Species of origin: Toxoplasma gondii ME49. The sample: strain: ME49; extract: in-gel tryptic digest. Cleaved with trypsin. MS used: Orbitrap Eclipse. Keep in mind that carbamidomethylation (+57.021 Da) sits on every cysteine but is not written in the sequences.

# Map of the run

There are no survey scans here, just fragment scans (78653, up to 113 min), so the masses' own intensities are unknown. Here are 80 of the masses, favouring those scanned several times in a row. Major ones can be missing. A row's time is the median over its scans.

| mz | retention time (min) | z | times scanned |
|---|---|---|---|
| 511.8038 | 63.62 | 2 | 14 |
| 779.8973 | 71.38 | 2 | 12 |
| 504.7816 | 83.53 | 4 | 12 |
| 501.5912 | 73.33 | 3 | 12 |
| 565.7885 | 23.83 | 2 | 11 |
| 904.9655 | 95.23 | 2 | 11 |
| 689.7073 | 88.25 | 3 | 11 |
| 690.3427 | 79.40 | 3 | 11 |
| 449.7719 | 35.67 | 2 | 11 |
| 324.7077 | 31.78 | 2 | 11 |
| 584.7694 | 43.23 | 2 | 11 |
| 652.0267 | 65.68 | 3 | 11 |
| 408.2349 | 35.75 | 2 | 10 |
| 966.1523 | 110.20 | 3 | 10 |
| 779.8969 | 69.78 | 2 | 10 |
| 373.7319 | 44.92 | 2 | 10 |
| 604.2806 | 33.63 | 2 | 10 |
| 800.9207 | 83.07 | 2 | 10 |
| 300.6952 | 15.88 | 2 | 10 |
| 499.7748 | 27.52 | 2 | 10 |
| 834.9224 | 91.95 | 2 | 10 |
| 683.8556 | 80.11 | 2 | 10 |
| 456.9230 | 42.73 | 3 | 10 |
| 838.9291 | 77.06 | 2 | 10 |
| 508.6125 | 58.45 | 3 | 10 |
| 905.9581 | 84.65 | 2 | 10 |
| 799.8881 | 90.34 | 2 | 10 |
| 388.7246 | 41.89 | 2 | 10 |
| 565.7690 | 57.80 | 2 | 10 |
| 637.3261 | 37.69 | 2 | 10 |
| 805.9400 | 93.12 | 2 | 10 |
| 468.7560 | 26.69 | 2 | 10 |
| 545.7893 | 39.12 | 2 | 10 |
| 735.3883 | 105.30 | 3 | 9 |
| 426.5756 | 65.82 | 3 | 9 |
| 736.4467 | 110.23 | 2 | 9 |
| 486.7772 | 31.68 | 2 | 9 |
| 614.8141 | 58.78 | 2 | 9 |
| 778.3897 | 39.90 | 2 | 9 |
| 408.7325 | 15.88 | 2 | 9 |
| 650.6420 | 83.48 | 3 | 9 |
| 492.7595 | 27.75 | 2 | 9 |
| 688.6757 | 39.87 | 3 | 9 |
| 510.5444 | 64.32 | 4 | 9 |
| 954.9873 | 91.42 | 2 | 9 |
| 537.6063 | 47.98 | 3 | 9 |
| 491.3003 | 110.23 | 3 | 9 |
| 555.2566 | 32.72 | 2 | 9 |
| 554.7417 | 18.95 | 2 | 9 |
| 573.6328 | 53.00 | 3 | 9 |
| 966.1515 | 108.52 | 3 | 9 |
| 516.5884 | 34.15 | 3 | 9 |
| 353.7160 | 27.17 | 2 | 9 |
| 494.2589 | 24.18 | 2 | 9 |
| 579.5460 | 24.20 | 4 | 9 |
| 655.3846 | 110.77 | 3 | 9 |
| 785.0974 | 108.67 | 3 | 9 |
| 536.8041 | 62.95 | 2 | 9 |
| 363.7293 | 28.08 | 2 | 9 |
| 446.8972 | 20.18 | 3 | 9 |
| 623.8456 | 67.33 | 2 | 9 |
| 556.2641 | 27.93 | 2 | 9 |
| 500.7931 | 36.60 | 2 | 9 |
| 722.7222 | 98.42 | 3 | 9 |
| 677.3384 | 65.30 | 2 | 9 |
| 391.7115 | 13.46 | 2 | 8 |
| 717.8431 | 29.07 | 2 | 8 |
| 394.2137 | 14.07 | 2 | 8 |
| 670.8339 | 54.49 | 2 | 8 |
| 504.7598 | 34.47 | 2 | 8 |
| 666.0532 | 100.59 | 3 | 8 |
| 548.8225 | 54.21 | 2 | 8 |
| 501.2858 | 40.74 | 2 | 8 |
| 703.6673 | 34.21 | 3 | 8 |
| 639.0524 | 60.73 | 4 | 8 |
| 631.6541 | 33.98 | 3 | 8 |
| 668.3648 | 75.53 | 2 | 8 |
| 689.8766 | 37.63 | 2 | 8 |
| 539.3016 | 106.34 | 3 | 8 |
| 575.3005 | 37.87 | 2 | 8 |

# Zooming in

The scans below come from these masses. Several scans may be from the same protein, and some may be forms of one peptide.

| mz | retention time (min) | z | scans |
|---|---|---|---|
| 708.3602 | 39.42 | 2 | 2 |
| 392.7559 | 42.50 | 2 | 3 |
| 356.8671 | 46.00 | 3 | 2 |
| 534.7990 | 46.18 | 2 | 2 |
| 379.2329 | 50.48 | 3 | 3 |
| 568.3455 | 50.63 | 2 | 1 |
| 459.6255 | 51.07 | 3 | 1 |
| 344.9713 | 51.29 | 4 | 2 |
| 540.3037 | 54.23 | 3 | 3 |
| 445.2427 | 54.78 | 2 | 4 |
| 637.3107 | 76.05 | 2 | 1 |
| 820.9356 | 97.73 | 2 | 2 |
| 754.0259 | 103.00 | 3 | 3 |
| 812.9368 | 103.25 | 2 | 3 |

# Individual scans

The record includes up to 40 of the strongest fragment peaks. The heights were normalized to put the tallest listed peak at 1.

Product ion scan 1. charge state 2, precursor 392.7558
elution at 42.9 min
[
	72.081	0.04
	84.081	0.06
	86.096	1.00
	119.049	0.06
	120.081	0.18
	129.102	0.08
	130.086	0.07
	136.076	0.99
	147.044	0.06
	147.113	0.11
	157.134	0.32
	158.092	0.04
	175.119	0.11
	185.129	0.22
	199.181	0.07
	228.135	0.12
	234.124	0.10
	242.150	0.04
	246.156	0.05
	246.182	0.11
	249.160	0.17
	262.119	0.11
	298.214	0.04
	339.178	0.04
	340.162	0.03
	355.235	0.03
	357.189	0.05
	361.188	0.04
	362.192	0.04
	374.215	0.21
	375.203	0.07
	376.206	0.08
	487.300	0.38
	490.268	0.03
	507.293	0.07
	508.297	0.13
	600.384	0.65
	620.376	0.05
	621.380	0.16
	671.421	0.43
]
ID: LALLQAR (confidence 0.99)
Peak assignments: 86.096 = Imm-L/I | 157.134 = a2 | 158.092 = y1-NH3 | 175.119 = y1 | 185.129 = b2 | 242.150 = internal LQ | 246.156 = y2 | 298.214 = b3 | 355.235 = internal LLQ | 357.189 = y3-NH3 | 374.215 = y3 | 487.300 = y4 | 600.384 = y5 | 671.421 = y6

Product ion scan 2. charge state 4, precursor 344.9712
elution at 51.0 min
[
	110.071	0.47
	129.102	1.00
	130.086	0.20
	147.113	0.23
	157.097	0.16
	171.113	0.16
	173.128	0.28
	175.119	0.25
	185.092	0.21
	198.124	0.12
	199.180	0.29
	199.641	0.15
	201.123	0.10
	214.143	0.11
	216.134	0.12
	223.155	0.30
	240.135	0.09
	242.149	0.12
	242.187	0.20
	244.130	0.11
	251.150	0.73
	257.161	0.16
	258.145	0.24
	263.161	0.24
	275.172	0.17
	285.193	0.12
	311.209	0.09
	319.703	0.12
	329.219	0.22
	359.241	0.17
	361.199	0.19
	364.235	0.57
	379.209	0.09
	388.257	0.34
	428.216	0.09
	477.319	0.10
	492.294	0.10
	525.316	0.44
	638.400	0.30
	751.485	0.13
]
ID: LKSPSLLLHLQK (confidence 0.99)
Peak assignments: 110.071 = Imm-H | 129.102 = y1-H2O | 130.086 = y1-NH3 | 147.113 = y1 | 242.187 = b2 | 257.161 = y2-H2O | 258.145 = y2-NH3 | 263.161 = y4++ | 275.172 = y2 | 311.209 = b3-H2O | 319.703 = y5++ | 329.219 = b3 | 364.235 = internal LLH | 379.209 = internal HLQ | 388.257 = y3 | 477.319 = internal LLLH | 492.294 = internal LHLQ | 525.316 = y4 | 638.400 = y5 | 751.485 = y6

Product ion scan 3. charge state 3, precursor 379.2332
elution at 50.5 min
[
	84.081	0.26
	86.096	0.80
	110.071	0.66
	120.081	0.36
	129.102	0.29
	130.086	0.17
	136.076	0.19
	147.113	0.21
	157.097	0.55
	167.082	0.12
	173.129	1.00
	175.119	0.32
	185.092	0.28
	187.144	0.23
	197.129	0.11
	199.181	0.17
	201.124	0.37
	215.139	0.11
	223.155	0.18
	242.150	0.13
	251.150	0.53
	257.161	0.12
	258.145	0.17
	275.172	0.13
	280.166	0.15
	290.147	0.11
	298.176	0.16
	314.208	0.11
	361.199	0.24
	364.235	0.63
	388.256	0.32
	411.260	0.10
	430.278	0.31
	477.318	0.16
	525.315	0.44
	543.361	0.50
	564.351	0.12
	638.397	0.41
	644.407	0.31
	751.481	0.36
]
Compared with scan 2, this peptide measures about 241.18 Da lighter. The peaks in common include scan 2's y1, y2, y3, y4, y5 and y6.
ID: SPSLLLHLQK (confidence 0.99)
Peak assignments: 84.081 = Imm-K-NH3 | 86.096 = Imm-L/I | 110.071 = Imm-H | 129.102 = y1-H2O | 130.086 = y1-NH3 | 147.113 = y1 | 157.097 = a2 | 167.082 = b2-H2O | 185.092 = b2 | 257.161 = y2-H2O | 258.145 = y2-NH3 | 275.172 = y2 | 280.166 = internal PSL-H2O | 298.176 = internal PSL | 314.208 = internal SLL | 364.235 = internal LLH | 388.256 = y3 | 411.260 = internal PSLL | 477.318 = internal LLLH | 525.315 = y4 | 638.397 = y5 | 751.481 = y6

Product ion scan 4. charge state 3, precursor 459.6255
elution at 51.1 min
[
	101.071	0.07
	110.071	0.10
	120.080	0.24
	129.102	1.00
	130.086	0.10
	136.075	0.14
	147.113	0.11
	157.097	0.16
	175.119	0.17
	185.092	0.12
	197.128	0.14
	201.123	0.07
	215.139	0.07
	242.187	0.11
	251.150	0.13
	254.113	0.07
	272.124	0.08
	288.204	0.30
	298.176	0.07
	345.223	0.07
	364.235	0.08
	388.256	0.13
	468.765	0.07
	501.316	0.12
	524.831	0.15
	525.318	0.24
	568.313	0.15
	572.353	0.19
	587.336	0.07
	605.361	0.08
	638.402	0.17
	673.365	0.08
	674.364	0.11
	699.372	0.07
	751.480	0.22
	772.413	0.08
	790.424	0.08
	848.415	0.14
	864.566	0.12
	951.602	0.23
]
The same neutral mass as scan 2, at another charge and at about the same time. The peaks in common include scan 2's b2, y1, y3, y4, y5 and y6.
ID: LKSPSLLLHLQK (confidence 0.99)
Peak assignments: 101.071 = Imm-Q | 110.071 = Imm-H | 129.102 = y1-H2O | 130.086 = y1-NH3 | 147.113 = y1 | 242.187 = b2 | 254.113 = internal SPS-H2O | 272.124 = internal SPS | 298.176 = internal PSL | 364.235 = internal LLH | 388.256 = y3 | 524.831 = y9++ | 525.318 = y4 | 638.402 = y5 | 751.480 = y6 | 864.566 = y7 | 951.602 = y8

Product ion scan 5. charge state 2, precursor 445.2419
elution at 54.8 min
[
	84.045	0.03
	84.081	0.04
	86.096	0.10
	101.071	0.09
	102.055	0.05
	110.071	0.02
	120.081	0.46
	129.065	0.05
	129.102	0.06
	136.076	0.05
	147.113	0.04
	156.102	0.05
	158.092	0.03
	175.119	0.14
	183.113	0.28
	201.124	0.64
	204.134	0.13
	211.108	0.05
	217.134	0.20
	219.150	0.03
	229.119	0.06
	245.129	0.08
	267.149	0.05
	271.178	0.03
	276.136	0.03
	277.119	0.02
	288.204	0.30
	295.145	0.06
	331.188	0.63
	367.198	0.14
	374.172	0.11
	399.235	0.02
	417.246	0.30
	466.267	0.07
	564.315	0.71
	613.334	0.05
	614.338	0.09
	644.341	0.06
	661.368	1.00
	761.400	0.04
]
ID: EVPFEIR (confidence 0.99)
Peak assignments: 84.045 = Imm-E-H2O | 86.096 = Imm-L/I | 102.055 = a1 | 120.081 = Imm-F | 158.092 = y1-NH3 | 175.119 = y1 | 201.124 = a2 | 211.108 = b2-H2O | 217.134 = internal PF-CO | 229.119 = b2 | 245.129 = internal PF | 271.178 = y2-NH3 | 277.119 = internal FE | 288.204 = y2 | 331.188 = y5++ | 374.172 = internal PFE | 399.235 = y3-H2O | 417.246 = y3 | 564.315 = y4 | 644.341 = y5-NH3 | 661.368 = y5
Looks chimeric with: GAFFVYGK [z=2] - 129.065 = b2 | 147.113 = y1 | 204.134 = y2 | 276.136 = b3 | 367.198 = y3 | 466.267 = y4 | 613.334 = y5

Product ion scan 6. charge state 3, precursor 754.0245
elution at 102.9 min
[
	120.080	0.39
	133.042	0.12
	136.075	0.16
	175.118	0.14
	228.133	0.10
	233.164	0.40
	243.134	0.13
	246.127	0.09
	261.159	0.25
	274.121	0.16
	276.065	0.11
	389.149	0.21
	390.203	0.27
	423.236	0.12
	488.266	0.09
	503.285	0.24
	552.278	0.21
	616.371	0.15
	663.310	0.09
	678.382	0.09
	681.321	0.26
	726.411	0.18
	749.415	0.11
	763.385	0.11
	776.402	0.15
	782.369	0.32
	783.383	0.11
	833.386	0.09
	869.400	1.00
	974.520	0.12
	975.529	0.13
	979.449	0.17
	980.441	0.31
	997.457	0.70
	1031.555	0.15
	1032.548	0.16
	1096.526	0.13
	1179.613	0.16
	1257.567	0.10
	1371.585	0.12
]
ID: FIELLCLDCVQSTEEFTR (confidence 0.99)
Peak assignments: 120.080 = Imm-F | 133.042 = Imm-C(cam) | 175.118 = y1 | 228.133 = internal VQ | 233.164 = a2 | 243.134 = internal IE | 246.127 = internal LC-CO | 261.159 = b2 | 274.121 = internal LC | 276.065 = internal DC | 389.149 = internal CLD | 390.203 = b3 | 423.236 = y3 | 503.285 = b4 | 552.278 = y4 | 616.371 = b5 | 663.310 = y5-H2O | 681.321 = y5 | 776.402 = b6 | 782.369 = y6 | 869.400 = y7 | 979.449 = y8-H2O | 980.441 = y8-NH3 | 997.457 = y8 | 1096.526 = y9 | 1371.585 = y11

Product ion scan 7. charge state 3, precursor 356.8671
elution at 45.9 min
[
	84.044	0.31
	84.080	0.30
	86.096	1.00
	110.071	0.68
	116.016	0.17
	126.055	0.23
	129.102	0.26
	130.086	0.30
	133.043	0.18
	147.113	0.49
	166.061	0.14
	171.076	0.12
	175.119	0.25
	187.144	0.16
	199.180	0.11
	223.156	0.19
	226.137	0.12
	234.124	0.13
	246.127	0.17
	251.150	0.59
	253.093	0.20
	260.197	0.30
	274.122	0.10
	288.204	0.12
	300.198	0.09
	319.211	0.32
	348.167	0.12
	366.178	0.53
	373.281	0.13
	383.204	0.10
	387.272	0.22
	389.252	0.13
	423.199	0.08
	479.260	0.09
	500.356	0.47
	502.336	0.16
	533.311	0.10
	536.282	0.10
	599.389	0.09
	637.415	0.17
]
ID: LHDIGCLLK (confidence 0.99)
Peak assignments: 84.080 = Imm-K-NH3 | 86.096 = Imm-L/I | 110.071 = Imm-H | 129.102 = y1-H2O | 130.086 = y1-NH3 | 133.043 = Imm-C(cam) | 147.113 = y1 | 187.144 = y3++ | 223.156 = a2 | 246.127 = internal CL-CO | 251.150 = b2 | 253.093 = internal HD | 260.197 = y2 | 274.122 = internal CL | 348.167 = b3-H2O | 366.178 = b3 | 373.281 = y3 | 423.199 = internal HDIG | 479.260 = b4 | 533.311 = y4 | 536.282 = b5

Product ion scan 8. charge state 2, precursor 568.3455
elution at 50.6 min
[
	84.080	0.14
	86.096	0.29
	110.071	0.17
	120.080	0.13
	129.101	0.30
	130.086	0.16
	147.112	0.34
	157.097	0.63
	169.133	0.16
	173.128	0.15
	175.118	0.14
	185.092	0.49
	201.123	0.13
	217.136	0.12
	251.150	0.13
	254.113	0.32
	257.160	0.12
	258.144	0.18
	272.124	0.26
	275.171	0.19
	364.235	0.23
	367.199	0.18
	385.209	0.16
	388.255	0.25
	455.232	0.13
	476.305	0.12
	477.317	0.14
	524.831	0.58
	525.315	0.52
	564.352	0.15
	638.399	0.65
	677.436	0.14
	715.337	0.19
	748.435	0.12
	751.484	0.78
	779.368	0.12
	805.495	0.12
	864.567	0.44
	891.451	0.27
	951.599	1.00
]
The same neutral mass as scan 3, at another charge and at about the same time. Recurring here: that scan's b2, y1, y2, y3, y4, y5 and y6.
ID: SPSLLLHLQK (confidence 0.99)
Peak assignments: 84.080 = Imm-K-NH3 | 86.096 = Imm-L/I | 110.071 = Imm-H | 129.101 = y1-H2O | 130.086 = y1-NH3 | 147.112 = y1 | 157.097 = a2 | 173.128 = internal SL-CO | 185.092 = b2 | 201.123 = internal SL | 251.150 = internal LH | 254.113 = b3-H2O | 257.160 = y2-H2O | 258.144 = y2-NH3 | 272.124 = b3 | 275.171 = y2 | 364.235 = internal LLH | 367.199 = b4-H2O | 385.209 = b4 | 388.255 = y3 | 476.305 = y8++ | 477.317 = internal LLLH | 524.831 = y9++ | 525.315 = y4 | 638.399 = y5 | 748.435 = b7 | 751.484 = y6 | 864.567 = y7 | 951.599 = y8

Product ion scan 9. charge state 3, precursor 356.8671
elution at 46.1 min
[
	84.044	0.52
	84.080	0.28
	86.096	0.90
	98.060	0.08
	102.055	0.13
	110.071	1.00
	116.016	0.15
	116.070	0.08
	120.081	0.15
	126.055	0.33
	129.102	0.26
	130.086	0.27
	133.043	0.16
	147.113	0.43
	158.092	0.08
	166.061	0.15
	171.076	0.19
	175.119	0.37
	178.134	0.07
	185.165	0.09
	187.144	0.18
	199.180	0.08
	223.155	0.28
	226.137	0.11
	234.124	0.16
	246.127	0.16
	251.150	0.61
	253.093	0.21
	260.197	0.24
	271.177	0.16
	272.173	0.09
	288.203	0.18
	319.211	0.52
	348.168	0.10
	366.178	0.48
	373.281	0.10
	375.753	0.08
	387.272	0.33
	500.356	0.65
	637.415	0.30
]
The same precursor as scan 7 and at about the same time. The peaks in common include scan 7's b2, b3, y1, y2, y3 and y3++.
ID: LHDIGCLLK (confidence 0.99)
Peak assignments: 84.080 = Imm-K-NH3 | 86.096 = Imm-L/I | 110.071 = Imm-H | 129.102 = y1-H2O | 130.086 = y1-NH3 | 133.043 = Imm-C(cam) | 147.113 = y1 | 187.144 = y3++ | 223.155 = a2 | 251.150 = b2 | 253.093 = internal HD | 260.197 = y2 | 348.168 = b3-H2O | 366.178 = b3 | 373.281 = y3

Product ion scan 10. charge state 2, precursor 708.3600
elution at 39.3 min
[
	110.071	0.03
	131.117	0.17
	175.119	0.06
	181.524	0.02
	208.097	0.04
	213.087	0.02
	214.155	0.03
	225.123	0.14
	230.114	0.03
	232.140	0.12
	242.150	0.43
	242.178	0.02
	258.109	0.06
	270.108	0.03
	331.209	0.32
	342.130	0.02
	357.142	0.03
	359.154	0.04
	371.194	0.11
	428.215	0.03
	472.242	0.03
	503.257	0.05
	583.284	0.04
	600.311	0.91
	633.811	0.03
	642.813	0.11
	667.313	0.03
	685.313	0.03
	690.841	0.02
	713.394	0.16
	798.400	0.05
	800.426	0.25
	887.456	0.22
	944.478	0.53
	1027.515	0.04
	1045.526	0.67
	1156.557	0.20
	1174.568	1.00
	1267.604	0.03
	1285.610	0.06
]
ID: LQETGSSLPGDVGR (confidence 0.99)
Peak assignments: 175.119 = y1 | 214.155 = a2 | 225.123 = b2-NH3 | 230.114 = internal QE-CO | 232.140 = y2 | 242.150 = b2 | 258.109 = internal QE | 270.108 = internal PGD | 331.209 = y3 | 359.154 = internal QET | 371.194 = b3 | 472.242 = b4 | 503.257 = y5 | 583.284 = y6-NH3 | 600.311 = y6 | 642.813 = y13-H2O++ | 685.313 = b7-H2O | 713.394 = y7 | 798.400 = b8-H2O | 800.426 = y8 | 887.456 = y9 | 944.478 = y10 | 1027.515 = y11-H2O | 1045.526 = y11 | 1156.557 = y12-H2O | 1174.568 = y12 | 1285.610 = y13-NH3

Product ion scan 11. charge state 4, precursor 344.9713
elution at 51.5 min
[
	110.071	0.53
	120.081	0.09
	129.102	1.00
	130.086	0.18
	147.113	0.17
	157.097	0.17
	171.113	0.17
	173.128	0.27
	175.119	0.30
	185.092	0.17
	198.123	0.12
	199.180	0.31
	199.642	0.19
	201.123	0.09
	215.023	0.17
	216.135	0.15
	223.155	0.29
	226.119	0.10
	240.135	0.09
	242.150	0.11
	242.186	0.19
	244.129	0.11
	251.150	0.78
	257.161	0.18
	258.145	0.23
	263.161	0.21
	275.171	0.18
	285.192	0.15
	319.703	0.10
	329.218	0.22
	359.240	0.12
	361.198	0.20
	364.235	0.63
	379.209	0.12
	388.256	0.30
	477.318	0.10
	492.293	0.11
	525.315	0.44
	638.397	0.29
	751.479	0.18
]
Same precursor as scan 2 and at about the same time. Shared peaks include scan 2's y1, y2, y3, y4, y4++, y5, y5++ and y6.
ID: LKSPSLLLHLQK (confidence 0.99)
Peak assignments: 110.071 = Imm-H | 129.102 = y1-H2O | 130.086 = y1-NH3 | 147.113 = y1 | 242.186 = b2 | 257.161 = y2-H2O | 258.145 = y2-NH3 | 263.161 = y4++ | 275.171 = y2 | 319.703 = y5++ | 329.218 = b3 | 364.235 = internal LLH | 379.209 = internal HLQ | 388.256 = y3 | 477.318 = internal LLLH | 492.293 = internal LHLQ | 525.315 = y4 | 638.397 = y5 | 751.479 = y6

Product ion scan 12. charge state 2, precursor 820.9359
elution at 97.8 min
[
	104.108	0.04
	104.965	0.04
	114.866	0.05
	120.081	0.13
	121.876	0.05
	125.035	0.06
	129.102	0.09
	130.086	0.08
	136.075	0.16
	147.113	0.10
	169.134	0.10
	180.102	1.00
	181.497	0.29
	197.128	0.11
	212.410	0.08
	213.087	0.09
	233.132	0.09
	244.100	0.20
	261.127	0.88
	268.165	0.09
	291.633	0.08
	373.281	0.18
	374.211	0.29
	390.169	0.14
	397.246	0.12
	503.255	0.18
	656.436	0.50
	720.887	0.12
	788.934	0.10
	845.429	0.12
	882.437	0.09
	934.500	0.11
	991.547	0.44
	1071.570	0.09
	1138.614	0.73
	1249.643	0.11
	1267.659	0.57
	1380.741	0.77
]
ID: LM[+15.9949]IEFGDYPSVLIK (confidence 0.99)
Peak assignments: 120.081 = Imm-F | 129.102 = y1-H2O | 130.086 = y1-NH3 | 136.075 = Imm-Y | 147.113 = y1 | 197.128 = b2-CH4SO | 233.132 = a2 | 261.127 = b2 | 373.281 = y3 | 374.211 = b3 | 390.169 = internal M[+15.9949]IE | 397.246 = internal PSVL | 503.255 = b4 | 656.436 = y6 | 788.934 = precursor-CH4SO++ | 991.547 = y9 | 1138.614 = y10 | 1249.643 = y11-H2O | 1267.659 = y11 | 1380.741 = y12

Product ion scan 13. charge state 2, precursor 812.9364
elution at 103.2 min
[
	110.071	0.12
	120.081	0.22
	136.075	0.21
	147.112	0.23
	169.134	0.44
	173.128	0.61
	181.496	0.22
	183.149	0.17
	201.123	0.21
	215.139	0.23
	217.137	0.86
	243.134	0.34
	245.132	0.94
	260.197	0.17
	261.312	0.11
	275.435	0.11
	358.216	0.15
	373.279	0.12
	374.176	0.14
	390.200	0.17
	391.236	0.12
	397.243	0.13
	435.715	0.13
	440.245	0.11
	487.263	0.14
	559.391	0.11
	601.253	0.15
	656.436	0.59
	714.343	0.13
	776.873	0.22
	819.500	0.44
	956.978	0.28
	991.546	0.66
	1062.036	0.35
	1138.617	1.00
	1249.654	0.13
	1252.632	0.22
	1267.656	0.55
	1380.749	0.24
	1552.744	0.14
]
Against scan 12, this peptide measures about 16.00 Da lighter. The peaks in common include that scan's y1, y3, y6, y9, y10, y11 and y12. Shifted by that mass: scan 12's b2 to 245.132, b3 to 358.216, b4 to 487.263.
ID: LMIEFGDYPSVLIK (confidence 0.99)
Peak assignments: 120.081 = Imm-F | 136.075 = Imm-Y | 147.112 = y1 | 215.139 = internal IE-CO | 217.137 = a2 | 243.134 = internal IE | 245.132 = b2 | 260.197 = y2 | 358.216 = b3 | 373.279 = y3 | 374.176 = internal MIE | 390.200 = internal IEF | 397.243 = internal PSVL | 487.263 = b4 | 559.391 = y5 | 656.436 = y6 | 819.500 = y7 | 991.546 = y9 | 1138.617 = y10 | 1249.654 = y11-H2O | 1267.656 = y11 | 1380.749 = y12

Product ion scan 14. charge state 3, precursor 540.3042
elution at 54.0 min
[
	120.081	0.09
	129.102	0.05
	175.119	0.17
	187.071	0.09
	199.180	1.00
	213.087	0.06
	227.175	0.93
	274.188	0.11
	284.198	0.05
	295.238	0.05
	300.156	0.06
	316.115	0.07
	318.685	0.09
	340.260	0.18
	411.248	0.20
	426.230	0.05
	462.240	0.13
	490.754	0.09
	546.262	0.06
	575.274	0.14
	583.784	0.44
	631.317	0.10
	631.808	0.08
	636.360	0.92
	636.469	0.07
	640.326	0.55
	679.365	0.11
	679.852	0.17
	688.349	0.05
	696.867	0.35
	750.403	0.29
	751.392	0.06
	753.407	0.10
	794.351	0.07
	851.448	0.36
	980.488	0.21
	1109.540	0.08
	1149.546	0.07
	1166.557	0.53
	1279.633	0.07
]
ID: ILILGEETNPQHVR (confidence 0.99)
Peak assignments: 175.119 = y1 | 187.071 = internal GE | 199.180 = a2 | 227.175 = b2 | 274.188 = y2 | 284.198 = internal ILG | 300.156 = internal LGE | 316.115 = internal GEE | 318.685 = y5++ | 340.260 = b3 | 411.248 = y3 | 426.230 = y7++ | 490.754 = y8++ | 546.262 = y9-H2O++ | 575.274 = y10-NH3++ | 583.784 = y10++ | 631.317 = y11-H2O++ | 631.808 = y11-NH3++ | 636.360 = y5 | 640.326 = y11++ | 688.349 = y12-NH3++ | 696.867 = y12++ | 750.403 = y6 | 753.407 = y13++ | 851.448 = y7 | 980.488 = y8 | 1109.540 = y9 | 1149.546 = y10-NH3 | 1166.557 = y10 | 1279.633 = y11

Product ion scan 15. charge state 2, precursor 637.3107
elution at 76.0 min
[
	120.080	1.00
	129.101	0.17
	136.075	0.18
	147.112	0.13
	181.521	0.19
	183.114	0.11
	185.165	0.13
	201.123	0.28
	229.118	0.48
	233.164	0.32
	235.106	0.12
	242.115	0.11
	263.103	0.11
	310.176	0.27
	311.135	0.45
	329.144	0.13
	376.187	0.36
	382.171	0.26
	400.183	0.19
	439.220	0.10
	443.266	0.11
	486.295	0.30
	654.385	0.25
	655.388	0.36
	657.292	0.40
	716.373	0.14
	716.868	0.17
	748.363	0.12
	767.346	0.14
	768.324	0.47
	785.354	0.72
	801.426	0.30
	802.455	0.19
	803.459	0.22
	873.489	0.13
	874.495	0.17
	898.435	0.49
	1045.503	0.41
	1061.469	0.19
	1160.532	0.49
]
ID: LDFIQSMEYK (confidence 0.99)
Peak assignments: 120.080 = Imm-F | 129.101 = y1-H2O | 136.075 = Imm-Y | 147.112 = y1 | 201.123 = a2 | 229.118 = b2 | 235.106 = internal DF-CO | 263.103 = internal DF | 310.176 = y2 | 376.187 = b3 | 439.220 = y3 | 657.292 = y5 | 767.346 = y6-H2O | 768.324 = y6-NH3 | 785.354 = y6 | 898.435 = y7 | 1045.503 = y8 | 1160.532 = y9

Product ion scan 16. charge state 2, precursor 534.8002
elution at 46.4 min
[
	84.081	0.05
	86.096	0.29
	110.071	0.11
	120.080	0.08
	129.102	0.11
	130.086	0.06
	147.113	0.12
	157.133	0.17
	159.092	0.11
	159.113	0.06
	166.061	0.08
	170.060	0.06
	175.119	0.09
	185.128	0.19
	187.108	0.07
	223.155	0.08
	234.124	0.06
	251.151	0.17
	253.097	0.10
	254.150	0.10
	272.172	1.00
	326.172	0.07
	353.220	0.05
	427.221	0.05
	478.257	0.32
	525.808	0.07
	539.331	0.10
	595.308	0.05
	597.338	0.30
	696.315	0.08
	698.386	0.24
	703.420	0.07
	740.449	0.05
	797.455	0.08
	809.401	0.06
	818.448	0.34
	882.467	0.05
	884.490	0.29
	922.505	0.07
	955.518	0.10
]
ID: LHDIGCLLK (confidence 0.99)
Peak assignments: 84.081 = Imm-K-NH3 | 86.096 = Imm-L/I | 110.071 = Imm-H | 129.102 = y1-H2O | 130.086 = y1-NH3 | 147.113 = y1 | 223.155 = a2 | 251.151 = b2 | 478.257 = y8++ | 696.315 = b6 | 703.420 = y6 | 809.401 = b7 | 818.448 = y7
Looks chimeric with: LASVTPLDPR [z=2] - 175.119 = y1 | 185.128 = b2 | 272.172 = y2 | 597.338 = y5 | 698.386 = y6 | 797.455 = y7 | 884.490 = y8 | 955.518 = y9

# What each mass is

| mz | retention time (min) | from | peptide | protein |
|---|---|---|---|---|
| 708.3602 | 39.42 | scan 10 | LQETGSSLPGDVGR | Spindle assembly abnormal protein 6 N-terminal domain-containing protein (A0A125YIU0) |
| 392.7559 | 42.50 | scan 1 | LALLQAR | Spindle assembly abnormal protein 6 N-terminal domain-containing protein (A0A125YIU0) |
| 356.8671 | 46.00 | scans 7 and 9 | LHDIGCLLK | Spindle assembly abnormal protein 6 N-terminal domain-containing protein (A0A125YIU0) |
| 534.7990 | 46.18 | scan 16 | LHDIGCLLK | Spindle assembly abnormal protein 6 N-terminal domain-containing protein (A0A125YIU0) |
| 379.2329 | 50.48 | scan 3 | SPSLLLHLQK | Spindle assembly abnormal protein 6 N-terminal domain-containing protein (A0A125YIU0) |
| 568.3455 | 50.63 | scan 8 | SPSLLLHLQK | Spindle assembly abnormal protein 6 N-terminal domain-containing protein (A0A125YIU0) |
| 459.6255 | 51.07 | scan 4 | LKSPSLLLHLQK | Spindle assembly abnormal protein 6 N-terminal domain-containing protein (A0A125YIU0) |
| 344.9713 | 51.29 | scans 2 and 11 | LKSPSLLLHLQK | Spindle assembly abnormal protein 6 N-terminal domain-containing protein (A0A125YIU0) |
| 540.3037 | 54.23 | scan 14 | ILILGEETNPQHVR | Spindle assembly abnormal protein 6 N-terminal domain-containing protein (A0A125YIU0) |
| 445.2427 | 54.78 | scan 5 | EVPFEIR | Spindle assembly abnormal protein 6 N-terminal domain-containing protein (A0A125YIU0) |
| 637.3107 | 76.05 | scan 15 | LDFIQSMEYK | Spindle assembly abnormal protein 6 N-terminal domain-containing protein (A0A125YIU0) |
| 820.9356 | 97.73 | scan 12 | LM[+15.9949]IEFGDYPSVLIK | Spindle assembly abnormal protein 6 N-terminal domain-containing protein (A0A125YIU0) |
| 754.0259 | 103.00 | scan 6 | FIELLCLDCVQSTEEFTR | Spindle assembly abnormal protein 6 N-terminal domain-containing protein (A0A125YIU0) |
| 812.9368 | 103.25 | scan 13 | LMIEFGDYPSVLIK | Spindle assembly abnormal protein 6 N-terminal domain-containing protein (A0A125YIU0) |

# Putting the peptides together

- Scans 1, 2, 3, 4, 5, 6, 7, 8, 9, 10, 11, 12, 13, 14, 15 and 16: 10 peptides of Spindle assembly abnormal protein 6 N-terminal domain-containing protein (TGME49_301420, A0A125YIU0). These scans cover residues 47-67, 75-88, 119-132, 158-185 and 199-226 of its 263 residues.